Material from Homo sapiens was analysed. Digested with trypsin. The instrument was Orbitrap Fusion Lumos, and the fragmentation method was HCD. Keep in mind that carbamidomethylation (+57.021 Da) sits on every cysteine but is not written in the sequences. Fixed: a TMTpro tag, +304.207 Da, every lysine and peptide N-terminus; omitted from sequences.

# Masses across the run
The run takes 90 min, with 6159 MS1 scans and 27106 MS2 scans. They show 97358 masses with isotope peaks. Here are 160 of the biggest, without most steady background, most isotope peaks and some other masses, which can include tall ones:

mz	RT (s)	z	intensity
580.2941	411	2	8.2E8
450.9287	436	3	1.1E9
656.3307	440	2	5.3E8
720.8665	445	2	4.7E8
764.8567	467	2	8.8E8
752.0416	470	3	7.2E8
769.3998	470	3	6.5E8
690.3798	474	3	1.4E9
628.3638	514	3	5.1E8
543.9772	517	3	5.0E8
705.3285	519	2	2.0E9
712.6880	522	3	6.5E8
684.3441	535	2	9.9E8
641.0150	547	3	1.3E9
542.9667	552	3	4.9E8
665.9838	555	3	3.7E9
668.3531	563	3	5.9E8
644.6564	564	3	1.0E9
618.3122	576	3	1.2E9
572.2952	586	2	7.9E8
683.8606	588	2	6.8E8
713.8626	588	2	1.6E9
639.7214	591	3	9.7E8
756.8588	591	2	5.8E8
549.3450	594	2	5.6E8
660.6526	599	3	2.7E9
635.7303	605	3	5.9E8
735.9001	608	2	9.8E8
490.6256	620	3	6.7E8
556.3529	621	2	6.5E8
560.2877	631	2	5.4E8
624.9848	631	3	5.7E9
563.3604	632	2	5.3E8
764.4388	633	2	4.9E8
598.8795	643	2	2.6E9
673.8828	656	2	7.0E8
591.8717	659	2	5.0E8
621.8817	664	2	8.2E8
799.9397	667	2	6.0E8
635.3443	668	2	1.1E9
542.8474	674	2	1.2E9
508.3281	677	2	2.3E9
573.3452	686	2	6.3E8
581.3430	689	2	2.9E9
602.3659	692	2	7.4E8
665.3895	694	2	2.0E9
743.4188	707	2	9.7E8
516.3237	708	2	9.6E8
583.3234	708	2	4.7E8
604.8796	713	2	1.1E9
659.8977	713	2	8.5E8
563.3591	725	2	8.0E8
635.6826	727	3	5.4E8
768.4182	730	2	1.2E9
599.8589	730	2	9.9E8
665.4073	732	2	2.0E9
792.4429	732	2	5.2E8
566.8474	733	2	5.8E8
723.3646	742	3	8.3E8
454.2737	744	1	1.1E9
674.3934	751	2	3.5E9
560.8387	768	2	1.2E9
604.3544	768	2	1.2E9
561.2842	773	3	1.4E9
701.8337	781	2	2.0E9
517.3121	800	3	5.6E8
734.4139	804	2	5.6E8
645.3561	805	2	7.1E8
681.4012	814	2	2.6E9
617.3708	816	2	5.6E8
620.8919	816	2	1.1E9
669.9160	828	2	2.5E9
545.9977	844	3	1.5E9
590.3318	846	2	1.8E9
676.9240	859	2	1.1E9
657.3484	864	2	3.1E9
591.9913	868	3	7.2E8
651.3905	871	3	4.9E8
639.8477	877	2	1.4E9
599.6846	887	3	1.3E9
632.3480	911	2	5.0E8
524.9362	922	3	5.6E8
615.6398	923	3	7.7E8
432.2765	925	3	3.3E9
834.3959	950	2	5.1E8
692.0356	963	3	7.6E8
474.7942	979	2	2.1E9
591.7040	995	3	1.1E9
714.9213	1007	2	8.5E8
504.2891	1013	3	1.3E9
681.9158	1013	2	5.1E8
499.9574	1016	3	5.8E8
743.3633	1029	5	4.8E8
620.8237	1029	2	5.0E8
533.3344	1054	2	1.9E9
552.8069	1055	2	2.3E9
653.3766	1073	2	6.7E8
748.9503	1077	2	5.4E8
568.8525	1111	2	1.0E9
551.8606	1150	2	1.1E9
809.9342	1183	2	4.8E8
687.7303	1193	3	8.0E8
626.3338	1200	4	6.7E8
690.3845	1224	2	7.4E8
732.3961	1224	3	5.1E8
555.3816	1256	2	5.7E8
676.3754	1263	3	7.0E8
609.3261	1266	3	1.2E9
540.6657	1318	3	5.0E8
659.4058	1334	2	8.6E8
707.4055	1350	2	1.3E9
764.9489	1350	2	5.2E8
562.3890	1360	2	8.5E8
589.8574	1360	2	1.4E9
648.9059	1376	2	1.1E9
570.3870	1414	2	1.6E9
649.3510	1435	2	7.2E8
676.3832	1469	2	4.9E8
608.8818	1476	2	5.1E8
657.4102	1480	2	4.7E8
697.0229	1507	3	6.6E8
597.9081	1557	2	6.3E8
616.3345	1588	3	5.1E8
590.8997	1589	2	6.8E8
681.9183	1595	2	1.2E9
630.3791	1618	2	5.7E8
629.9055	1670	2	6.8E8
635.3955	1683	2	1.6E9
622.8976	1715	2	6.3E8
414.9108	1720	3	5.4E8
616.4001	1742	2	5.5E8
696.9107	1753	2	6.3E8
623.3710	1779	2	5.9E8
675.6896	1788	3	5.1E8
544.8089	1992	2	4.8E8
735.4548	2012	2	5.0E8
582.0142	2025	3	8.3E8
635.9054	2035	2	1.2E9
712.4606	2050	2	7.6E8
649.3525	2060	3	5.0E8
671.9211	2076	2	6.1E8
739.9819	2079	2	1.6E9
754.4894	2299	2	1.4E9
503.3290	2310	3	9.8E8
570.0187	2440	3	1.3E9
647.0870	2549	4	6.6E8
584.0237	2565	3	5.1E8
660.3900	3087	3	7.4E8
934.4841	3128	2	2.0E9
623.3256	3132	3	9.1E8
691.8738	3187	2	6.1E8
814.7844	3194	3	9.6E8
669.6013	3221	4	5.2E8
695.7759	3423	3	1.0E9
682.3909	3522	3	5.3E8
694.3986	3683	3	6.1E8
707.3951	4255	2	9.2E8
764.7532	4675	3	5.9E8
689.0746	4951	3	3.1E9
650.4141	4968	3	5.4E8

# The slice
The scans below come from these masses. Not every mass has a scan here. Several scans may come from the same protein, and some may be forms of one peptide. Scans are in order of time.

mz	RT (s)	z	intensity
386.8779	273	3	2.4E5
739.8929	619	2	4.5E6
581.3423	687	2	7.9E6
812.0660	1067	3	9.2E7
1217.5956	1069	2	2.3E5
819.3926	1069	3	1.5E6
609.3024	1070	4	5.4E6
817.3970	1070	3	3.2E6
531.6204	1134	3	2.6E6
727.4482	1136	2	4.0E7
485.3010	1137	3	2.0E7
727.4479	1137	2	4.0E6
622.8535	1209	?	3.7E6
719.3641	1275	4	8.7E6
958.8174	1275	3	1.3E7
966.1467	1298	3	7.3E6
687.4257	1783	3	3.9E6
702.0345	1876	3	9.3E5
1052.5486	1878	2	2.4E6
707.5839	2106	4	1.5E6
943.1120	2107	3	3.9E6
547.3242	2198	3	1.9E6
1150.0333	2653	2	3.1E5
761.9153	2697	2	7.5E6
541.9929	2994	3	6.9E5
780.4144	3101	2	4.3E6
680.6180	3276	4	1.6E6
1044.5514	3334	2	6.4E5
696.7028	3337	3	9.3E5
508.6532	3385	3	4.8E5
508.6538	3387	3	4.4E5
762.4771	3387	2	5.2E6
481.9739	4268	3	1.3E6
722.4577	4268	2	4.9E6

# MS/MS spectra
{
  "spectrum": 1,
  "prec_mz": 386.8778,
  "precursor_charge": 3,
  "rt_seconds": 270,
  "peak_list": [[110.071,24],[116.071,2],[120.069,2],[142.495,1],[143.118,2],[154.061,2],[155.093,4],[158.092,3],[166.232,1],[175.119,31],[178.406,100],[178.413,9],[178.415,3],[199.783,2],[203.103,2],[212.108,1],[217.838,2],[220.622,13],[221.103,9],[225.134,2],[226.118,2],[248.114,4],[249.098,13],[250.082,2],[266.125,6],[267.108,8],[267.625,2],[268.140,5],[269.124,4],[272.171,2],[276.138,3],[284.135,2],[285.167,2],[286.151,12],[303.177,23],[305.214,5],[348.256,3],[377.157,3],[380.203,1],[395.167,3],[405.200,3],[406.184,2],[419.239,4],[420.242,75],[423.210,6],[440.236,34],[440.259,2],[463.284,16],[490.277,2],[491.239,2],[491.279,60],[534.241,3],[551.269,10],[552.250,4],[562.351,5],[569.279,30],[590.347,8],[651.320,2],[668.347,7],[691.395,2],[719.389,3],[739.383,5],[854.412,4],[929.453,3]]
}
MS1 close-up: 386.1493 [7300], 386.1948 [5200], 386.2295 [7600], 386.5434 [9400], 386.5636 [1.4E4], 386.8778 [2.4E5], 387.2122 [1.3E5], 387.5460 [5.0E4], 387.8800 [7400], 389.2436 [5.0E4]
Fragment assignments:
- 175.119: y1 +R
- 303.177: y2 +Q
- 440.236: y3 +H
- 220.622: y3++
- 569.279: y4 +E
- 668.347: y5 +V
- 739.383: y6 +A
- 420.242: b1 +D
- 491.279: b2 +A
- 590.347: b3 +V
- 719.389: b4 +E
- 158.092: y1-NH3
- 285.167: y2-H2O
- 286.151: y2-NH3
- 423.210: y3-NH3
- 212.108: y3-NH3++
- 551.269: y4-H2O
- 552.250: y4-NH3
- 276.138: y4-H2O++
- 651.320: y5-NH3
- 463.284: a2
- 562.351: a3
- 691.395: a4
- 249.098: int(EH-H2O)
- 266.125: int(HQ)
- 267.108: int(EH)
- 377.157: int(EHQ-H2O)
- 395.167: int(EHQ)
- 110.071: Imm-H
- 305.214: whole tag
Assignment: DAVEHQR - very strong, 99%
Source protein: Kinectin (KTN1, Q86UP2)

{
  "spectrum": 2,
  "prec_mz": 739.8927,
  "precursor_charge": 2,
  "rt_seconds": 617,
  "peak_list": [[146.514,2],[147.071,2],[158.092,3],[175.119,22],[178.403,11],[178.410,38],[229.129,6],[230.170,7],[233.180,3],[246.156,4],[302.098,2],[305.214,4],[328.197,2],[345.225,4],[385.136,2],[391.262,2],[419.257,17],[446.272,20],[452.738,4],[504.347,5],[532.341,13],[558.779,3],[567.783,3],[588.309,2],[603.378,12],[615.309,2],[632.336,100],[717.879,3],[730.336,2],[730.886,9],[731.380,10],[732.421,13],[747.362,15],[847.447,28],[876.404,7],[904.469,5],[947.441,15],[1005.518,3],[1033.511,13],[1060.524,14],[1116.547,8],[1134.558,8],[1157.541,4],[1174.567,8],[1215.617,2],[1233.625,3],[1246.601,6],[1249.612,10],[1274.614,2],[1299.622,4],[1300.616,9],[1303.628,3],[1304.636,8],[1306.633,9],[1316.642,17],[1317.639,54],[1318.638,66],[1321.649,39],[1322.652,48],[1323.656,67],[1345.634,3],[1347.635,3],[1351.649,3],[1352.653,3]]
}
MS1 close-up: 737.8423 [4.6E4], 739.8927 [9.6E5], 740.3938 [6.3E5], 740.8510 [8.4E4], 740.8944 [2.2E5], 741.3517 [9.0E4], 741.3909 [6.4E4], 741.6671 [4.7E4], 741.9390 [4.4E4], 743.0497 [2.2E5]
Fragment assignments:
- 175.119: y1 +R
- 246.156: y2 +A
- 345.225: y3 +V
- 446.272: y4 +T
- 632.336: y6 +GE
- 747.362: y7 +D
- 876.404: y8 +E
- 947.441: y9 +A
- 1060.524: y10 +L
- 419.257: b1 +N
- 532.341: b2 +L
- 603.378: b3 +A
- 732.421: b4 +E
- 847.447: b5 +D
- 904.469: b6 +G
- 1033.511: b7 +E
- 1134.558: b8 +T
- 1233.625: b9 +V
- 158.092: y1-NH3
- 229.129: y2-NH3
- 328.197: y3-NH3
- 615.309: y6-NH3
- 730.336: y7-NH3
- 1116.547: b8-H2O
- 1215.617: b9-H2O
- 391.262: a1
- 504.347: a2
- 1005.518: a7
- 730.886: precursor-H2O++
- 731.380: precursor-NH3++
- 302.098: int(EDG)
- 305.214: whole tag
Assignment: NLAEDGETVAR - very strong, 99%
Source protein: RCC1 domain-containing protein 1 (RCCD1, A6NED2)

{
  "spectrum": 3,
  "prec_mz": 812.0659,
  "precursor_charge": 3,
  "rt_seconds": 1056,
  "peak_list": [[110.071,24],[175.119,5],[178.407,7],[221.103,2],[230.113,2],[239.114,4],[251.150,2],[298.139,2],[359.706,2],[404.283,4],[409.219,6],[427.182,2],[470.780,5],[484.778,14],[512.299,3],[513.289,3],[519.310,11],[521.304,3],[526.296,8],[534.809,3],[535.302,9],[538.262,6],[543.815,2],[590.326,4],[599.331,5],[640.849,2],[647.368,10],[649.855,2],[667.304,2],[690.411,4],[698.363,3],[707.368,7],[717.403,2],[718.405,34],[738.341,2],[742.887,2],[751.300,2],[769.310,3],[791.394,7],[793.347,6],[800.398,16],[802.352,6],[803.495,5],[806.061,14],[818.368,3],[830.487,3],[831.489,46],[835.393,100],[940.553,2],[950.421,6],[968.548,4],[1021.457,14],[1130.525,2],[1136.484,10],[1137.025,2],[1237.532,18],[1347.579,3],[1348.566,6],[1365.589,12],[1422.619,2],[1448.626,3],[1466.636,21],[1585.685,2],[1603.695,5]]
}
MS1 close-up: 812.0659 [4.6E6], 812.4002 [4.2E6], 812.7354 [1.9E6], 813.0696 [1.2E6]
Fragment assignments:
- 175.119: y1 +R
- 409.219: y3 +YA
- 538.262: y4 +E
- 667.304: y5 +E
- 738.341: y6 +A
- 835.393: y7 +P
- 950.421: y8 +D
- 1021.457: y9 +A
- 1136.484: y10 +D
- 1237.532: y11 +T
- 1365.589: y12 +Q
- 1466.636: y13 +T
- 1603.695: y14 +H
- 802.352: y14++
- 404.283: b1 +V
- 519.310: b2 +D
- 647.368: b3 +Q
- 718.405: b4 +A
- 831.489: b5 +L
- 968.548: b6 +H
- 484.778: b6++
- 535.302: b7++ +T
- 599.331: b8++ +Q
- 649.855: b9++ +T
- 707.368: b10++ +D
- 742.887: b11++ +A
- 800.398: b12++ +D
- 818.368: y7-NH3
- 1347.579: y12-H2O
- 1348.566: y12-NH3
- 1448.626: y13-H2O
- 1585.685: y14-H2O
- 793.347: y14-H2O++
- 526.296: b7-H2O++
- 590.326: b8-H2O++
- 640.849: b9-H2O++
- 698.363: b10-H2O++
- 791.394: b12-H2O++
- 690.411: a4
- 803.495: a5
- 940.553: a6
- 806.061: precursor-H2O+++
- 221.103: int(HT-H2O)
- 230.113: int(TQ)
- 239.114: int(HT)
- 251.150: int(LH)
- 298.139: int(PAE)
- 427.182: int(PAEE)
- 110.071: Imm-H
Assignment: VDQALHTQTDADPAEEYAR - very strong, 99%
Source protein: Thimet oligopeptidase (THOP1, P52888)

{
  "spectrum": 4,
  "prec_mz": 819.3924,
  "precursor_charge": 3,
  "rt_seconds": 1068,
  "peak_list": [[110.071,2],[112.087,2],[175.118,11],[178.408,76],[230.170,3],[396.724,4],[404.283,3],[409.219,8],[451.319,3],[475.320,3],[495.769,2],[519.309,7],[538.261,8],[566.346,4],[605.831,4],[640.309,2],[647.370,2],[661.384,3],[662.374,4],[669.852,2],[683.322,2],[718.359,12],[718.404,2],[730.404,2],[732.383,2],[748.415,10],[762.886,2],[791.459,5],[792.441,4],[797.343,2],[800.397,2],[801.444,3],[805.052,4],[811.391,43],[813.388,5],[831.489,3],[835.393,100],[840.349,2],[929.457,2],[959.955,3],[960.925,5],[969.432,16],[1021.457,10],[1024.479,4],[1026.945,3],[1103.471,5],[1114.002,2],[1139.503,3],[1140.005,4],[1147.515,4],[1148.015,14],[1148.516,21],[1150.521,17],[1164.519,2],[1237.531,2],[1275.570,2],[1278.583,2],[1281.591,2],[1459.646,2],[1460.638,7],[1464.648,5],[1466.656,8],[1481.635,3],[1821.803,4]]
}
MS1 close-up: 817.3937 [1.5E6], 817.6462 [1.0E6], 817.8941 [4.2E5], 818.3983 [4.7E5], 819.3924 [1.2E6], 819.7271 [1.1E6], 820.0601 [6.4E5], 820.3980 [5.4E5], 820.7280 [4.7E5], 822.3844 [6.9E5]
Fragment assignments: no assignments
Assignment: unidentified

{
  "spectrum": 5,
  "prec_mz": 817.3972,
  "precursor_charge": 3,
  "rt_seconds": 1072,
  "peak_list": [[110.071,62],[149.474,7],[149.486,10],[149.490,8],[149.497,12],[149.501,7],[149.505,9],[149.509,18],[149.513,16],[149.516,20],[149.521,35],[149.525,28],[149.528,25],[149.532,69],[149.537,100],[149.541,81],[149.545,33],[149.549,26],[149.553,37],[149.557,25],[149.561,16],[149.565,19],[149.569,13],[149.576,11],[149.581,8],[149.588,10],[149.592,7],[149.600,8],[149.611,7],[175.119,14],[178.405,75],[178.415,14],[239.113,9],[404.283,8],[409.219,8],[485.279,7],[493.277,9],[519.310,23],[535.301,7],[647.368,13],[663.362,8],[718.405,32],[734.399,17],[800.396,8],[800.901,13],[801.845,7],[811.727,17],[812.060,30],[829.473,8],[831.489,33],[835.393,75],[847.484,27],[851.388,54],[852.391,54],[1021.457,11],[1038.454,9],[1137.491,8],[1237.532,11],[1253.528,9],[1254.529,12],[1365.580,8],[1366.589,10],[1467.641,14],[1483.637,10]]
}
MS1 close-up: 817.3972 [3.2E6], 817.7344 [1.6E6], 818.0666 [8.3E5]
Against scan 3, this peptide measures about 15.99 Da heavier. Shared peaks include scan 3's b4, b5, y1, y3, y7, y9, y11 and y12.
Fragment assignments:
- 175.119: y1 +R
- 409.219: y3 +YA
- 835.393: y7
- 1021.457: y9 +AD
- 1237.532: y11 +TD
- 1365.580: y12 +Q
- 404.283: b1 +V
- 519.310: b2 +D
- 647.368: b3 +Q
- 718.405: b4 +A
- 831.489: b5 +L
- 811.727: precursor-NH3+++
- 110.071: Imm-H
- 812.060: precursor-NH3+++ iso1
- 1366.589: y12 iso1
Assignment: VDQALH(+15.99)TQTDADPAEEYAR - weak, 50%; alternatively VDQALHTQTDADP(+15.99)AEEYAR - very weak, 10%
The fragments leave the site open.
Source protein: Thimet oligopeptidase (THOP1, P52888), if the peptide is right

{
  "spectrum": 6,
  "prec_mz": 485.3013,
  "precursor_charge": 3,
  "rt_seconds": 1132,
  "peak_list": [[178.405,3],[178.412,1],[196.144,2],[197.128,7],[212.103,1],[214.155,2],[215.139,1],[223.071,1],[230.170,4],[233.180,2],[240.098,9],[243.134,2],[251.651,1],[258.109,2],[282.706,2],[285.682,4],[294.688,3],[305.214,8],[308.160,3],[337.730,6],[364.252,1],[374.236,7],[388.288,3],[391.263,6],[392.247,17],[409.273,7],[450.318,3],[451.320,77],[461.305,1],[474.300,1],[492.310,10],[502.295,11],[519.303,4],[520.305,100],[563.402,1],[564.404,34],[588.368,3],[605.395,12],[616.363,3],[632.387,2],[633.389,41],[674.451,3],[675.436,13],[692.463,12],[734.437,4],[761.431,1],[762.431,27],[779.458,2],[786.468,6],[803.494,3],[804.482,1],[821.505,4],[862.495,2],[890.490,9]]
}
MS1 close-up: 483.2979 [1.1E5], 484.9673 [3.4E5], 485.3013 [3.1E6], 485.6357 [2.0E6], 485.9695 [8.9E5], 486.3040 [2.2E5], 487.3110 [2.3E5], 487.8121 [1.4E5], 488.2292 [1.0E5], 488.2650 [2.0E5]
Fragment assignments:
- 451.320: y1 +K
- 564.404: y2 +L
- 282.706: y2++
- 692.463: y3 +Q
- 821.505: y4 +E
- 392.247: b1 +S
- 520.305: b2 +Q
- 633.389: b3 +I
- 762.431: b4 +E
- 890.490: b5 +Q
- 674.451: y3-H2O
- 675.436: y3-NH3
- 803.494: y4-H2O
- 804.482: y4-NH3
- 502.295: b2-H2O
- 616.363: b3-NH3
- 364.252: a1
- 492.310: a2
- 605.395: a3
- 734.437: a4
- 862.495: a5
- 215.139: int(IE-CO)
- 240.098: int(EQ-H2O)
- 243.134: int(IE)
- 258.109: int(EQ)
- 305.214: whole tag
Assignment: SQIEQLK - very strong, 99%
Source protein: Kinectin (KTN1, Q86UP2)

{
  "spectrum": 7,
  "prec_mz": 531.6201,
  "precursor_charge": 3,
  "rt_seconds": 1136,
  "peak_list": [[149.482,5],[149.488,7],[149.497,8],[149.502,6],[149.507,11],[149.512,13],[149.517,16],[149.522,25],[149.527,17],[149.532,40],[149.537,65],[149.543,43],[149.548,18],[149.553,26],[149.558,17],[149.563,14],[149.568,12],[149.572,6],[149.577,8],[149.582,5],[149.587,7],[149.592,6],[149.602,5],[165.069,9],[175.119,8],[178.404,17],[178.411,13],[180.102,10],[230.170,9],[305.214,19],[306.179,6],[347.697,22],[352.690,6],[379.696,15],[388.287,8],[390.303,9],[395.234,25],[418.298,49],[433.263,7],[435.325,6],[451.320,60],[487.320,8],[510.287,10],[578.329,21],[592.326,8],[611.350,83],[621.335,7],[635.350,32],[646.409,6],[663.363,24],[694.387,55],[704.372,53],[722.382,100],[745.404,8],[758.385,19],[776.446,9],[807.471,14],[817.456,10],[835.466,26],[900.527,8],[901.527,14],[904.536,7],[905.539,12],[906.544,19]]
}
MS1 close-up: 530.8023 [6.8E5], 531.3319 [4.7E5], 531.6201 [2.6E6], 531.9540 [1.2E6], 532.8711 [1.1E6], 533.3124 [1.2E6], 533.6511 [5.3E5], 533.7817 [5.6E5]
Fragment assignments:
- 451.320: y1 +K
- 611.350: y2 +C
- 306.179: y2++
- 758.385: y3 +M(+15.99)
- 379.696: y3++
- 418.298: b1 +L
- 578.329: b2 +C
- 635.350: b3 +G
- 722.382: b4 +S
- 835.466: b5 +I
- 347.697: y3-CH4SO++
- 704.372: b4-H2O
- 817.456: b5-H2O
- 390.303: a1
- 694.387: a4
- 807.471: a5
- 510.287: precursor-CH4SO+++
- 305.214: whole tag
Assignment: LCGSIM(+15.99)CK - very strong, 99%
Source protein: Rabenosyn-5 (RBSN, Q9H1K0)

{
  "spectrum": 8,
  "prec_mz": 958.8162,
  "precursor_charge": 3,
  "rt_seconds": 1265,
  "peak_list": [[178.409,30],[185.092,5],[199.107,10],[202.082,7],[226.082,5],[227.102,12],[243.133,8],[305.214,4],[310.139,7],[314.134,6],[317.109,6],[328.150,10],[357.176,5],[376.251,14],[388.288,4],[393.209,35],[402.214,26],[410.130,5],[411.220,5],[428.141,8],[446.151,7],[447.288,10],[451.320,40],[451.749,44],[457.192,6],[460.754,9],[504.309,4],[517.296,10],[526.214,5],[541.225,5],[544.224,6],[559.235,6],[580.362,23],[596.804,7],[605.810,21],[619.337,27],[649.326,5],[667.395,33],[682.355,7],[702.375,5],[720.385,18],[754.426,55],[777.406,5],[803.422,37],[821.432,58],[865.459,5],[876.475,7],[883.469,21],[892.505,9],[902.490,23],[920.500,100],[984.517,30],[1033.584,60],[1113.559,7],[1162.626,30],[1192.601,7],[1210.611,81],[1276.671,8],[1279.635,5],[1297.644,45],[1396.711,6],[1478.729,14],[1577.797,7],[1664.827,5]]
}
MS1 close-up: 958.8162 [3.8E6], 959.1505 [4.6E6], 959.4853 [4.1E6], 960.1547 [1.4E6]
Fragment assignments:
- 451.320: y1 +K
- 580.362: y2 +E
- 667.395: y3 +S
- 754.426: y4 +S
- 883.469: y5 +E
- 984.517: y6 +T
- 1113.559: y7 +E
- 1210.611: y8 +P
- 605.810: y8++
- 1297.644: y9 +S
- 649.326: y9++
- 1396.711: y10 +V
- 376.251: b1 +A
- 447.288: b2 +A
- 504.309: b3 +G
- 619.337: b4 +D
- 720.385: b5 +T
- 821.432: b6 +T
- 920.500: b7 +V
- 1033.584: b8 +I
- 1162.626: b9 +E
- 1276.671: b10 +N
- 1478.729: b12 +SD
- 1577.797: b13 +V
- 1664.827: b14 +S
- 865.459: y5-H2O
- 1192.601: y8-H2O
- 596.804: y8-H2O++
- 1279.635: y9-H2O
- 702.375: b5-H2O
- 803.422: b6-H2O
- 902.490: b7-H2O
- 892.505: a7
- 185.092: int(SP)
- 199.107: int(PE-CO)
- 202.082: int(NS)
- 227.102: int(PE)
- 243.133: int(IE)
- 310.139: int(PET-H2O)
- 314.134: int(SPE)
- 317.109: int(NSD)
- 328.150: int(PET)
- 357.176: int(IEN)
- 446.151: int(ENSD)
- 457.192: int(PETE)
- 544.224: int(PETES)
- 305.214: whole tag
Assignment: AAGDTTVIENSDVSPETESSEK - very strong, 99%
Source protein: Kinectin (KTN1, Q86UP2)

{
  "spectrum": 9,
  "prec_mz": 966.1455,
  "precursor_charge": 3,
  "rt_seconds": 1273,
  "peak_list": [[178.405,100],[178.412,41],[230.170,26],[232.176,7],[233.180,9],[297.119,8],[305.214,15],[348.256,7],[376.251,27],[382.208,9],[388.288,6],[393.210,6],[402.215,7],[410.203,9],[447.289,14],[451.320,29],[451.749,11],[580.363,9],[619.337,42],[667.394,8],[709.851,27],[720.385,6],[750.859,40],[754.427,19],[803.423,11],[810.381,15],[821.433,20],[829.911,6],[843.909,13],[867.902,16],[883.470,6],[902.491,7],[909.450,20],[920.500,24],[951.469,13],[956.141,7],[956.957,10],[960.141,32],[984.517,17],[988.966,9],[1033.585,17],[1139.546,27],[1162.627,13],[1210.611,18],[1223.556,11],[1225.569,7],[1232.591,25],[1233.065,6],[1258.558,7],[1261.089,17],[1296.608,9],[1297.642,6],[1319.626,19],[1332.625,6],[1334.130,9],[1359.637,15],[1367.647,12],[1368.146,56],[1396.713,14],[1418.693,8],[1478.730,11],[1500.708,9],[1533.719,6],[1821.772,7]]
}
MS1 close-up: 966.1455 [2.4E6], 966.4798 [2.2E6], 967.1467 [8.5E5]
Against scan 8, this peptide measures about 21.99 Da heavier. The peaks in common include that scan's y2, y3, y4, y5, y6, y8, y9 and y10. Shifted by that mass: scan 8's b12 to 1500.708.
Fragment assignments:
- 451.320: y1 +K
- 580.363: y2 +E
- 667.394: y3 +S
- 754.427: y4 +S
- 883.470: y5 +E
- 984.517: y6 +T
- 1210.611: y8 +PE
- 1297.642: y9 +S
- 1396.713: y10 +V
- 1533.719: y11 +D(+21.98)
- 867.902: y13++ +NS
- 988.966: y15++ +IE
- 1139.546: y18++ +TTV
- 1225.569: y20++ +GD
- 1261.089: y21++ +A
- 376.251: b1 +A
- 447.289: b2 +A
- 619.337: b4 +GD
- 720.385: b5 +T
- 821.433: b6 +T
- 920.500: b7 +V
- 1033.585: b8 +I
- 1162.627: b9 +E
- 1500.708: b12 +NSD(+21.98)
- 803.423: b6-H2O
- 902.491: b7-H2O
- 348.256: a1
- 960.141: precursor-H2O+++
- 305.214: whole tag
Assignment: AAGDTTVIENSDVSPETESSEK with a sodium ion in place of a proton (+21.982 Da) (unlocalised) - strong, 90%
Source protein: Kinectin (KTN1, Q86UP2)

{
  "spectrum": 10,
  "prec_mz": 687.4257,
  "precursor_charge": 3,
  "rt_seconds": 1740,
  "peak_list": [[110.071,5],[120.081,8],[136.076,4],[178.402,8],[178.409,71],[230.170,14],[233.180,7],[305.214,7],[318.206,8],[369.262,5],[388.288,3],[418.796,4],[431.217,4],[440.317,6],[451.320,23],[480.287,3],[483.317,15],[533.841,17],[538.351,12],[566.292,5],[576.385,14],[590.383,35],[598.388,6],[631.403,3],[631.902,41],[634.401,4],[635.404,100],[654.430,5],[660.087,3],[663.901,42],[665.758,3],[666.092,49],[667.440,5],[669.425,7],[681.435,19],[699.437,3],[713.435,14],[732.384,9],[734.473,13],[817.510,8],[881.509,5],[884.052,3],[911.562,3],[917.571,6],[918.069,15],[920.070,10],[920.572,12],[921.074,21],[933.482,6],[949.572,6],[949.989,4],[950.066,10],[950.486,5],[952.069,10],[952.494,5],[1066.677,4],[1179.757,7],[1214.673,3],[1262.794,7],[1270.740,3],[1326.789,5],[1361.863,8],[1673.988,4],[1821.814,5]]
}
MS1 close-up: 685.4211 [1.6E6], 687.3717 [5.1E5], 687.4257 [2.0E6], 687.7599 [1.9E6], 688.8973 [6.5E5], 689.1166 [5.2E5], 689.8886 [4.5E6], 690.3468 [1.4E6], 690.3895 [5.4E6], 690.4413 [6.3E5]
Fragment assignments:
- 451.320: y1 +K
- 538.351: y2 +S
- 635.404: y3 +P
- 318.206: y3++
- 734.473: y4 +V
- 881.509: y5 +M(+15.99)
- 369.262: b1++ +K
- 418.796: b2++ +V
- 483.317: b3++ +E
- 1066.677: b4 +T
- 533.841: b4++
- 1179.757: b5 +L
- 590.383: b5++
- 1326.789: b6 +M(+15.99)
- 663.901: b6++
- 713.435: b7++ +V
- 817.510: y5-CH4SO
- 1262.794: b6-CH4SO
- 1361.863: b7-CH4SO
- 666.092: precursor-CH4SO+++
- 305.214: whole tag
Assignment: KVETLM(+15.99)VPSK - very strong, 99%
Source protein: Kinectin (KTN1, Q86UP2)

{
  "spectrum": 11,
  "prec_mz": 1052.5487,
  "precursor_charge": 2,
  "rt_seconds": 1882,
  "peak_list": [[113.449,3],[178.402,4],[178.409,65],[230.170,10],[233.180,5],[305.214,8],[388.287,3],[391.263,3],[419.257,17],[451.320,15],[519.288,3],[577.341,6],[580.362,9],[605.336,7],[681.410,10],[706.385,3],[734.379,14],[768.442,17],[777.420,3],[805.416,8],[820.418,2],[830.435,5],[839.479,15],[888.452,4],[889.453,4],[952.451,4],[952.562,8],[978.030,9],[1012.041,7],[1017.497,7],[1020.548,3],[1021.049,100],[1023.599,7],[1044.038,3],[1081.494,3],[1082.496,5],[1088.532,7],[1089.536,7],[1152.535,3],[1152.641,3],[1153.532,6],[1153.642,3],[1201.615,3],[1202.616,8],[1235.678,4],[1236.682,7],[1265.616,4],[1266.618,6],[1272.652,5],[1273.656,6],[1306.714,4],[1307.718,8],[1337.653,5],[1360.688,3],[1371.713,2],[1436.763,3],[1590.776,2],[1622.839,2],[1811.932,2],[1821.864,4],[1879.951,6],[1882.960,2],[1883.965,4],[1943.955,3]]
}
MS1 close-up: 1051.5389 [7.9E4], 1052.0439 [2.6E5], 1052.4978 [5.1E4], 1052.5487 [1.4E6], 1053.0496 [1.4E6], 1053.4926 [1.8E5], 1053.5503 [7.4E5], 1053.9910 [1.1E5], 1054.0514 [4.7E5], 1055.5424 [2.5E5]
Fragment assignments:
- 451.320: y1 +K
- 580.362: y2 +E
- 681.410: y3 +T
- 768.442: y4 +S
- 839.479: y5 +A
- 952.562: y6 +L
- 1023.599: y7 +A
- 1152.641: y8 +E
- 419.257: b1 +N
- 605.336: b2 +W
- 734.379: b3 +E
- 805.416: b4 +A
- 952.451: b5 +M(+15.99)
- 1081.494: b6 +E
- 1152.535: b7 +A
- 1265.616: b8 +L
- 1235.678: y9-CH4SO
- 1306.714: y10-CH4SO
- 888.452: b5-CH4SO
- 1017.497: b6-CH4SO
- 1088.532: b7-CH4SO
- 1201.615: b8-CH4SO
- 1272.652: b9-CH4SO
- 391.263: a1
- 577.341: a2
- 706.385: a3
- 777.420: a4
- 1020.548: precursor-CH4SO++
- 1044.038: precursor-NH3++
- 305.214: whole tag
- 889.453: b5-CH4SO iso1
- 1089.536: b7-CH4SO iso1
- 1153.642: y8 iso1
- 1273.656: b9-CH4SO iso1
Assignment: NWEAM(+15.99)EALASTEK - very strong, 99%
Source protein: Kinectin (KTN1, Q86UP2)

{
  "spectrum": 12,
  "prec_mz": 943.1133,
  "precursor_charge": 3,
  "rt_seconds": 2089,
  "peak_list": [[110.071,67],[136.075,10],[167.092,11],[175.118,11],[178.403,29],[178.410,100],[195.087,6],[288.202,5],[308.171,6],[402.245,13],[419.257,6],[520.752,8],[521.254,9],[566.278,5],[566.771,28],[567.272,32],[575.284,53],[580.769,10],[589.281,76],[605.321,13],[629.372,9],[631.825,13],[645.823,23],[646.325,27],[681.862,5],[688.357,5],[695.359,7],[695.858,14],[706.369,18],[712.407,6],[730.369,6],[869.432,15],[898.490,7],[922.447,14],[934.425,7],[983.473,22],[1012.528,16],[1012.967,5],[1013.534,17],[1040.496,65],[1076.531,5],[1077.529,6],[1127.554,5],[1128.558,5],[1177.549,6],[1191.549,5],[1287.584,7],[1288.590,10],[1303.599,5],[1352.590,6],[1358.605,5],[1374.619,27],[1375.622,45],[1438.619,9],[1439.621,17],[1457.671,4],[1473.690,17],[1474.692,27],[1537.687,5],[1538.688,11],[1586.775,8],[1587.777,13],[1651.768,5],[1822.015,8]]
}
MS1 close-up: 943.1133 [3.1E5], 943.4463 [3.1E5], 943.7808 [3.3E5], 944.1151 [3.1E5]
Fragment assignments:
- 175.118: y1 +R
- 288.202: y2 +L
- 402.245: y3 +N
- 629.372: y5 +NI
- 1076.531: y8 +NWM(+15.99)
- 1191.549: y9 +D
- 1438.619: y11 +SC
- 1537.687: y12 +V
- 419.257: b1 +N
- 605.321: b3 +GE
- 706.369: b4 +T
- 869.432: b5 +Y
- 983.473: b6 +N
- 1040.496: b7 +G
- 1177.549: b8 +H
- 589.281: b8++
- 645.823: b9++ +L
- 695.359: b10++ +V
- 712.407: y6-CH4SO
- 898.490: y7-CH4SO
- 1012.528: y8-CH4SO
- 1127.554: y9-CH4SO
- 1287.584: y10-CH4SO
- 1374.619: y11-CH4SO
- 1473.690: y12-CH4SO
- 1586.775: y13-CH4SO
- 688.357: b4-H2O
- 580.769: b8-NH3++
- 308.171: int(GHL)
- 110.071: Imm-H
- 136.075: Imm-Y
- 646.325: b9++ iso1
- 1013.534: y8-CH4SO iso1
- 1077.529: y8 iso1
- 1128.558: y9-CH4SO iso1
- 1288.590: y10-CH4SO iso1
- 1375.622: y11-CH4SO iso1
- 1474.692: y12-CH4SO iso1
- 1587.777: y13-CH4SO iso1
Assignment: NGETYNGHLVSCDNWM(+15.99)NINLR - very strong, 99%
Source protein: U6 snRNA-associated Sm-like protein LSm4 (LSM4, Q9Y4Z0)

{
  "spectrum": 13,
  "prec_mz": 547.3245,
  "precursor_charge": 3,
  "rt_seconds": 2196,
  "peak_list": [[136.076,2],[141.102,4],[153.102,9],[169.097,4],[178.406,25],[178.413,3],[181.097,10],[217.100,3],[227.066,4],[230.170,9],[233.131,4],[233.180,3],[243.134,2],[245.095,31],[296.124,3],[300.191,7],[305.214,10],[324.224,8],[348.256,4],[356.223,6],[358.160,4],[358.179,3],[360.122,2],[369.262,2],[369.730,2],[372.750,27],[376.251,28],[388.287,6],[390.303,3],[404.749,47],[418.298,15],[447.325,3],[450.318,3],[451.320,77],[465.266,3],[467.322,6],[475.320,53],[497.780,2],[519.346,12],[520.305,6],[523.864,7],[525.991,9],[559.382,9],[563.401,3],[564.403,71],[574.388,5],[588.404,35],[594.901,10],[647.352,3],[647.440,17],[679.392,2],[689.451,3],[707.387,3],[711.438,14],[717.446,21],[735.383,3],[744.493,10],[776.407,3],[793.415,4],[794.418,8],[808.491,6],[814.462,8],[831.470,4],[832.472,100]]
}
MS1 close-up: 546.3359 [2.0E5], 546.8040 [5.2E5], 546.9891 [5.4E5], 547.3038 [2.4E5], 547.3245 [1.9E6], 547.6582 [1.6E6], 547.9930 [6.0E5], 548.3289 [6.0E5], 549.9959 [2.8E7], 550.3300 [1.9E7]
Fragment assignments:
- 451.320: y1 +K
- 564.403: y2 +L
- 711.438: y3 +M(+15.99)
- 356.223: y3++
- 808.491: y4 +P
- 404.749: y4++
- 376.251: b1 +A
- 475.320: b2 +V
- 588.404: b3 +L
- 717.446: b4 +E
- 832.472: b5 +D
- 647.440: y3-CH4SO
- 324.224: y3-CH4SO++
- 744.493: y4-CH4SO
- 372.750: y4-CH4SO++
- 814.462: b5-H2O
- 348.256: a1
- 447.325: a2
- 689.451: a4
- 525.991: precursor-CH4SO+++
- 217.100: int(PM(+15.99)-CO)
- 243.134: int(LE)
- 245.095: int(PM(+15.99))
- 358.160: int(LED)
- 358.179: int(PM(+15.99)L)
- 360.122: int(DPM(+15.99))
- 305.214: whole tag
Assignment: AVLEDPM(+15.99)LK - very strong, 99%
Source protein: Phosphatidylinositol 3-kinase catalytic subunit type 3 (PIK3C3, Q8NEB9)

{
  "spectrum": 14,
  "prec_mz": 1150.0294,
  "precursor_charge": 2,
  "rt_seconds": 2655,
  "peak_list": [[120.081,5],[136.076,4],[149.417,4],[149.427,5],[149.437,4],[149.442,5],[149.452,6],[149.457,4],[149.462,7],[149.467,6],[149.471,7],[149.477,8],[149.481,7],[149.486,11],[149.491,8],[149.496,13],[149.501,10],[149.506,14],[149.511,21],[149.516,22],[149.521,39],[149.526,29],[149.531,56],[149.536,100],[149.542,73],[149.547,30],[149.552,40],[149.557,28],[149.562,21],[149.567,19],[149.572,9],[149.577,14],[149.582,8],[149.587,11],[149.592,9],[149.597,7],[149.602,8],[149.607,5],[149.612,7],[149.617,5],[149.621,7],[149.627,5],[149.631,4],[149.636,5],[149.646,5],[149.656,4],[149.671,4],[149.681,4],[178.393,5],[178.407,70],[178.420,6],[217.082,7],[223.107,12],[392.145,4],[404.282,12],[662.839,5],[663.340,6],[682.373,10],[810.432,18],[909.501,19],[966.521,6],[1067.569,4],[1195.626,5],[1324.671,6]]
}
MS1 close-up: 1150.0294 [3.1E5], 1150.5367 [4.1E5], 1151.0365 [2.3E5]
Fragment assignments:
- 404.282: b1 +V
- 682.373: b3 +YD
- 810.432: b4 +Q
- 909.501: b5 +V
- 966.521: b6 +G
- 1067.569: b7 +T
- 1195.626: b8 +Q
- 1324.671: b9 +E
- 217.082: y2-H2O
- 120.081: Imm-F
- 136.076: Imm-Y
Assignment: VYDQVGTQEFEDVSYES - moderate, 80%
Source protein: Thimet oligopeptidase (THOP1, P52888), if the peptide is right

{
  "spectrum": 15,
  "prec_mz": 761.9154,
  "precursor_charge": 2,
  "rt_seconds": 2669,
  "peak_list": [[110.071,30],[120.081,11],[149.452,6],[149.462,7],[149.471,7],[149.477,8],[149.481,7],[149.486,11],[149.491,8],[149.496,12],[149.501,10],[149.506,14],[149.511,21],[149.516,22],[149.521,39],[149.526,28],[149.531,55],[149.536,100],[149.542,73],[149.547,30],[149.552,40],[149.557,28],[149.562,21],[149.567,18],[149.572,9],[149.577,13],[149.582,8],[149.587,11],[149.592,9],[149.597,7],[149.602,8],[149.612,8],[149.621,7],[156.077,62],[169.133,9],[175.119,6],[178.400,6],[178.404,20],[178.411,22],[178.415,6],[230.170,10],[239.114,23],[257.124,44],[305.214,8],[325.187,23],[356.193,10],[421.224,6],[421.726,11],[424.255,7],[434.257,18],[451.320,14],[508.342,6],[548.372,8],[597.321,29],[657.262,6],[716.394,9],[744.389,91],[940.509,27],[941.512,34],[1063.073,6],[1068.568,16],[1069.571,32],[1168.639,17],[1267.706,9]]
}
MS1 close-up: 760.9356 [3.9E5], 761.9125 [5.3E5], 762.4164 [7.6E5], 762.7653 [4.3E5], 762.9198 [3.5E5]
Fragment assignments:
- 156.077: y1 +H
- 257.124: y2 +T
- 356.193: y3 +V
- 434.257: b1 +E
- 597.321: b2 +Y
- 744.389: b3 +F
- 940.509: b5 +PV
- 1068.568: b6 +Q
- 239.114: y2-H2O
- 716.394: a3
- 325.187: int(PVQ)
- 424.255: int(PVQV)
- 110.071: Imm-H
- 120.081: Imm-F
- 305.214: whole tag
Assignment: EYFPVQVVTH - very strong, 99%
Source protein: Thimet oligopeptidase (THOP1, P52888)

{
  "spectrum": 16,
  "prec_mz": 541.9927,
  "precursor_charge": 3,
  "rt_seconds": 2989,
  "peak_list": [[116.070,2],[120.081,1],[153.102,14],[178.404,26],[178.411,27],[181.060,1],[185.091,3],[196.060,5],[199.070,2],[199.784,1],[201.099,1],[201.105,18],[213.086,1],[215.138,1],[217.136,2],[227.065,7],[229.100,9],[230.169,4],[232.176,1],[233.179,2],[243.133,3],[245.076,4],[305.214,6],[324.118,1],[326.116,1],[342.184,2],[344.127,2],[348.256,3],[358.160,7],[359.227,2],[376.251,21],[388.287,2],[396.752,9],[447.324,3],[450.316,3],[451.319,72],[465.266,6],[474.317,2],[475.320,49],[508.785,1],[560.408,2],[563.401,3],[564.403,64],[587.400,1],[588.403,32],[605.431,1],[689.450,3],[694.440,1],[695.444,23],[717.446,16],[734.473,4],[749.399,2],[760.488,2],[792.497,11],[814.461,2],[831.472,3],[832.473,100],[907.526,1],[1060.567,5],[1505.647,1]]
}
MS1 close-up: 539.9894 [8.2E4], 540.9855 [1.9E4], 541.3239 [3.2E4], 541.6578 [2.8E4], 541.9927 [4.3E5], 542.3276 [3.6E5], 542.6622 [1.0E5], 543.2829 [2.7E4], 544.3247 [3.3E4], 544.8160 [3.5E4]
Relative to scan 13, the neutral mass is about 16.00 Da lighter. Recurring here: scan 13's b1, b2, b3, b4, b5, y1 and y2. Moved by the same mass, divided by the ion's charge: scan 13's y3 to 695.444, y4 to 792.497, y4++ to 396.752.
Fragment assignments:
- 451.319: y1 +K
- 564.403: y2 +L
- 695.444: y3 +M
- 792.497: y4 +P
- 396.752: y4++
- 907.526: y5 +D
- 376.251: b1 +A
- 475.320: b2 +V
- 588.403: b3 +L
- 717.446: b4 +E
- 832.473: b5 +D
- 1060.567: b7 +PM
- 814.461: b5-H2O
- 348.256: a1
- 447.324: a2
- 560.408: a3
- 689.450: a4
- 185.091: int(DP-CO)
- 201.105: int(PM-CO)
- 213.086: int(DP)
- 215.138: int(LE-CO)
- 227.065: int(ED-H2O)
- 229.100: int(PM)
- 243.133: int(LE)
- 245.076: int(ED)
- 342.184: int(PML)
- 344.127: int(DPM)
- 358.160: int(LED)
- 305.214: whole tag
Assignment: AVLEDPMLK - very strong, 99%
Source protein: Phosphatidylinositol 3-kinase catalytic subunit type 3 (PIK3C3, Q8NEB9)

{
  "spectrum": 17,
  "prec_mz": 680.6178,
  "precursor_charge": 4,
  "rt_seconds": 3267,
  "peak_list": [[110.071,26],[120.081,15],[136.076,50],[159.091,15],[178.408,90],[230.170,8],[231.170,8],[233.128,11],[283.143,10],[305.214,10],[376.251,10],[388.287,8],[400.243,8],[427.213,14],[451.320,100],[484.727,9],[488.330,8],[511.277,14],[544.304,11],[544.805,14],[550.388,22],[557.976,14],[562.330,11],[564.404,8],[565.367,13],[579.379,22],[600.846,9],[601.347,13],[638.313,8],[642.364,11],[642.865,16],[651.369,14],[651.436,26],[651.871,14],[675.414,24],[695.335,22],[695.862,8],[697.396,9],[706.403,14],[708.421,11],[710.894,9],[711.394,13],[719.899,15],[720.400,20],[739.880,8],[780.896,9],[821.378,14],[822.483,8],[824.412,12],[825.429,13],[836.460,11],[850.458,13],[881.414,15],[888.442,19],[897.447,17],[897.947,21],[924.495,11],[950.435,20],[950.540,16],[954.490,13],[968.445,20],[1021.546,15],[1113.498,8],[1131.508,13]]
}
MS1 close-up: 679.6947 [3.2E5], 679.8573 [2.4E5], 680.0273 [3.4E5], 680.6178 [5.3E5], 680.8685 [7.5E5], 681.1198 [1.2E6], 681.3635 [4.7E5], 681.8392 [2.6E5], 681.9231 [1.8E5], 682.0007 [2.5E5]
Fragment assignments:
- 451.320: y1 +K
- 579.379: y2 +Q
- 708.421: y3 +E
- 924.495: y5 +SE
- 1021.546: y6 +P
- 511.277: y6++
- 376.251: b1 +A
- 562.330: b2 +W
- 675.414: b3 +L
- 822.483: b4 +F
- 950.540: b5 +Q
- 544.304: b6++ +H
- 600.846: b7++ +L
- 651.369: b8++ +T
- 719.899: b9++ +H
- 642.364: b8-H2O++
- 710.894: b9-H2O++
- 110.071: Imm-H
- 120.081: Imm-F
- 136.076: Imm-Y
- 159.091: Imm-W
- 305.214: whole tag
- 544.805: b6++ iso1
- 601.347: b7++ iso1
- 642.865: b8-H2O++ iso1
- 651.871: b8++ iso1
- 711.394: b9-H2O++ iso1
- 720.400: b9++ iso1
Assignment: AWLFQHLTHPYPSEEQK - very strong, 99%
Source protein: Homeobox protein Meis1 (MEIS1, O00470) (or a close relative)

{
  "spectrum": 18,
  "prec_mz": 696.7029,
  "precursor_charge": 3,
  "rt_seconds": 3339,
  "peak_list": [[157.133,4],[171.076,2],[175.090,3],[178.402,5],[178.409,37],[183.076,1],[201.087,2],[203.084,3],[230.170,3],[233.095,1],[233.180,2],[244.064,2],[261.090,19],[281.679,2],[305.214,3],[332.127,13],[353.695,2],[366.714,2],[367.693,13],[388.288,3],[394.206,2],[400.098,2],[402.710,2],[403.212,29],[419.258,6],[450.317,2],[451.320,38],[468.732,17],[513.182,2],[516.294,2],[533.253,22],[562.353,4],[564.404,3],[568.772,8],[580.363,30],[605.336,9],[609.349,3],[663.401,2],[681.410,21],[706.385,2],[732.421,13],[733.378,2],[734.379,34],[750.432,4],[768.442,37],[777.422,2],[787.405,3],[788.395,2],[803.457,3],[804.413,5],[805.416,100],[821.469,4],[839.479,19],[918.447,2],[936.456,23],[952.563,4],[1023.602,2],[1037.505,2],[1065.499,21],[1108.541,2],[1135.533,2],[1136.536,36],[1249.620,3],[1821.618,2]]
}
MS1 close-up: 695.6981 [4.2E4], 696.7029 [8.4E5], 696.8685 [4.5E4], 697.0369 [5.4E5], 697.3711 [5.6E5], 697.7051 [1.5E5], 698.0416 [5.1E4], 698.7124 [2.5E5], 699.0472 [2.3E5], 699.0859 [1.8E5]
Relative to scan 11, the neutral mass is about 16.00 Da lighter. Shared peaks include that scan's b4, y1, y2, y3, y4, y5, y6 and y7. Moved by the same mass: scan 11's b5 to 936.456, b6 to 1065.499, b7 to 1136.536, b8 to 1249.620.
Fragment assignments:
- 451.320: y1 +K
- 580.363: y2 +E
- 681.410: y3 +T
- 768.442: y4 +S
- 839.479: y5 +A
- 952.563: y6 +L
- 1023.602: y7 +A
- 419.258: b1 +N
- 605.336: b2 +W
- 734.379: b3 +E
- 805.416: b4 +A
- 936.456: b5 +M
- 1065.499: b6 +E
- 1136.536: b7 +A
- 1249.620: b8 +L
- 562.353: y2-H2O
- 281.679: y2-H2O++
- 663.401: y3-H2O
- 750.432: y4-H2O
- 821.469: y5-H2O
- 733.378: y11-H2O++
- 787.405: b4-H2O
- 788.395: b4-NH3
- 918.447: b5-H2O
- 706.385: a3
- 777.422: a4
- 1037.505: a6
- 1108.541: a7
- 175.090: int(AM-CO)
- 183.076: int(EA-H2O)
- 201.087: int(EA)
- 203.084: int(AM)
- 233.095: int(ME-CO)
- 261.090: int(ME)
- 332.127: int(EAM)
- 305.214: whole tag
Assignment: NWEAMEALASTEK - very strong, 99%
Source protein: Kinectin (KTN1, Q86UP2)

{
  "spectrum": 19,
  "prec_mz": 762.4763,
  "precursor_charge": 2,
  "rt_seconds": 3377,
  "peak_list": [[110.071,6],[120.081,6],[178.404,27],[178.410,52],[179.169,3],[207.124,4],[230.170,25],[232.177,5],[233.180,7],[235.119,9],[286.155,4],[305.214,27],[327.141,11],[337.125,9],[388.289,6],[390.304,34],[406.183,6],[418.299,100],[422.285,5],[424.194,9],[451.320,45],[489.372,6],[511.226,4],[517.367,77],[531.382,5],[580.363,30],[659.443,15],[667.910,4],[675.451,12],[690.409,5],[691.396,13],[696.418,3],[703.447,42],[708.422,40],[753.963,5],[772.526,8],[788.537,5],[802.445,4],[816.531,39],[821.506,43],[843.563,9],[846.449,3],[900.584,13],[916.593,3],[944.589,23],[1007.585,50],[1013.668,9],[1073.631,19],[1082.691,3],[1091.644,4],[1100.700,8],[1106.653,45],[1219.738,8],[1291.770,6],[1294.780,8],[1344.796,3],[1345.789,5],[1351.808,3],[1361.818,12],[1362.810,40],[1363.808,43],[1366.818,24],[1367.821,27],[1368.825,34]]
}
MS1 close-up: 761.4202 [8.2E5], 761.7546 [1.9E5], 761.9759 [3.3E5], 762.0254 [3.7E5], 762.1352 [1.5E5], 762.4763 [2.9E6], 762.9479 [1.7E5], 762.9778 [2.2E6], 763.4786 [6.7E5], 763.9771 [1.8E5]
Fragment assignments:
- 451.320: y1 +K
- 580.363: y2 +E
- 708.422: y3 +Q
- 821.506: y4 +L
- 1007.585: y5 +W
- 1106.653: y6 +V
- 418.299: b1 +I
- 517.367: b2 +V
- 703.447: b3 +W
- 816.531: b4 +L
- 944.589: b5 +Q
- 1073.631: b6 +E
- 690.409: y3-H2O
- 691.396: y3-NH3
- 390.304: a1
- 489.372: a2
- 675.451: a3
- 788.537: a4
- 916.593: a5
- 753.963: precursor-NH3++
- 286.155: int(VW)
- 305.214: whole tag
Assignment: IVWLQEK - very strong, 99%
Source protein: Thimet oligopeptidase (THOP1, P52888)

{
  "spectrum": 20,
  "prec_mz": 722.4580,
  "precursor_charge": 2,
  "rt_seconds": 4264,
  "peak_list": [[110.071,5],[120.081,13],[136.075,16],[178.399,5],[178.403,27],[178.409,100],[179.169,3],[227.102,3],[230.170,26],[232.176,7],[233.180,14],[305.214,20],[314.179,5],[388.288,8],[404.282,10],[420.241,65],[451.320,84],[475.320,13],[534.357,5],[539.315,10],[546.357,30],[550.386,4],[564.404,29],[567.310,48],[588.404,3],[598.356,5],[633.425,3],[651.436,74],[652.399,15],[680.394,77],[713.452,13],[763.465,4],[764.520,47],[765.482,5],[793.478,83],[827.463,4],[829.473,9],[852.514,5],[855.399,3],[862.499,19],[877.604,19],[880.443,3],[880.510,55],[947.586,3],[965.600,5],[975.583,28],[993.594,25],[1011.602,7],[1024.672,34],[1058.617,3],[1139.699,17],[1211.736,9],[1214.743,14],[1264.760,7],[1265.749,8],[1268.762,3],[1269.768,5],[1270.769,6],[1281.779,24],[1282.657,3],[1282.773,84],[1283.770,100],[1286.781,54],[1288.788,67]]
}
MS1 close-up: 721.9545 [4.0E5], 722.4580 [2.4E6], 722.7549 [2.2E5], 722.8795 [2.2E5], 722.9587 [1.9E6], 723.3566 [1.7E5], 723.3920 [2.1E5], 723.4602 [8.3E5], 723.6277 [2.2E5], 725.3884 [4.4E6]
Fragment assignments:
- 451.320: y1 +K
- 564.404: y2 +L
- 651.436: y3 +S
- 764.520: y4 +L
- 877.604: y5 +L
- 1024.672: y6 +F
- 420.241: b1 +D
- 567.310: b2 +F
- 680.394: b3 +L
- 793.478: b4 +L
- 880.510: b5 +S
- 993.594: b6 +L
- 633.425: y3-H2O
- 862.499: b5-H2O
- 975.583: b6-H2O
- 539.315: a2
- 652.399: a3
- 765.482: a4
- 852.514: a5
- 965.600: a6
- 713.452: precursor-H2O++
- 120.081: Imm-F
- 305.214: whole tag
Assignment: DFLLSLK - very strong, 99%
Source protein: Kinectin (KTN1, Q86UP2)

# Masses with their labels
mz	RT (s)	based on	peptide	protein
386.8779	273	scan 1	DAVEHQR	KTN1
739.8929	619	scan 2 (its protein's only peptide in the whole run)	NLAEDGETVAR	RCCD1 (rests on one peptide)
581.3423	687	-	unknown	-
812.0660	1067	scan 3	VDQALHTQTDADPAEEYAR	THOP1
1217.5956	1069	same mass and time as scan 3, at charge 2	VDQALHTQTDADPAEEYAR	THOP1
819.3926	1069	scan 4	unknown	-
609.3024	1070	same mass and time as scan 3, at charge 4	VDQALHTQTDADPAEEYAR	THOP1
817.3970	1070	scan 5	VDQALH(+15.99)TQTDADPAEEYAR (uncertain)	THOP1, if the peptide is right
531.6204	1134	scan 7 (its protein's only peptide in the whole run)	LCGSIM(+15.99)CK	RBSN (rests on one peptide)
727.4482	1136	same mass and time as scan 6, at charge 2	SQIEQLK	KTN1
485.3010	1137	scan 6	SQIEQLK	KTN1
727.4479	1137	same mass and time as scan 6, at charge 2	SQIEQLK	KTN1
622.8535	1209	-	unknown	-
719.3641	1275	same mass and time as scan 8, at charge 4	AAGDTTVIENSDVSPETESSEK	KTN1
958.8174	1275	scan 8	AAGDTTVIENSDVSPETESSEK	KTN1
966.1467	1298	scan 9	AAGDTTVIENSDVSPETESSEK + a sodium ion in place of a proton (+21.982 Da) (site open)	KTN1
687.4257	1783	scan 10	KVETLM(+15.99)VPSK	KTN1
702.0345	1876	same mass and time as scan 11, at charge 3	NWEAM(+15.99)EALASTEK	KTN1
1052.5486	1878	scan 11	NWEAM(+15.99)EALASTEK	KTN1
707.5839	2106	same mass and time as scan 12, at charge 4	NGETYNGHLVSCDNWM(+15.99)NINLR	LSM4
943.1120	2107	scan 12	NGETYNGHLVSCDNWM(+15.99)NINLR	LSM4
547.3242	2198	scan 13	AVLEDPM(+15.99)LK	PIK3C3
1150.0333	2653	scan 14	VYDQVGTQEFEDVSYES (uncertain)	THOP1, if the peptide is right
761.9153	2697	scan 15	EYFPVQVVTH	THOP1
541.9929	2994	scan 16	AVLEDPMLK	PIK3C3
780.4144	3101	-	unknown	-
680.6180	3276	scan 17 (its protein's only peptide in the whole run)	AWLFQHLTHPYPSEEQK	MEIS1 (or a close relative) (rests on one peptide)
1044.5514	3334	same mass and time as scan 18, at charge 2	NWEAMEALASTEK	KTN1
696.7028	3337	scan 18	NWEAMEALASTEK	KTN1
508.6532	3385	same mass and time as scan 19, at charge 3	IVWLQEK	THOP1
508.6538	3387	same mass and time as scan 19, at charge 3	IVWLQEK	THOP1
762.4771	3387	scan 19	IVWLQEK	THOP1
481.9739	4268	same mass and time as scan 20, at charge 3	DFLLSLK	KTN1
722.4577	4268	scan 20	DFLLSLK	KTN1

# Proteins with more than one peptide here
- Scans 1, 6, 8, 9, 10, 11, 18 and 20: 6 peptides of Kinectin (KTN1, Q86UP2). These scans cover residues 180-189, 286-292, 975-981, 1020-1026, 1036-1048 and 1300-1321 of its 1357 residues.
- Scans 3, 15 and 19: 3 peptides of Thimet oligopeptidase (THOP1, P52888). These scans cover residues 122-128, 358-367 and 560-578 of its 689 residues. Scans 5 and 14 may belong here too.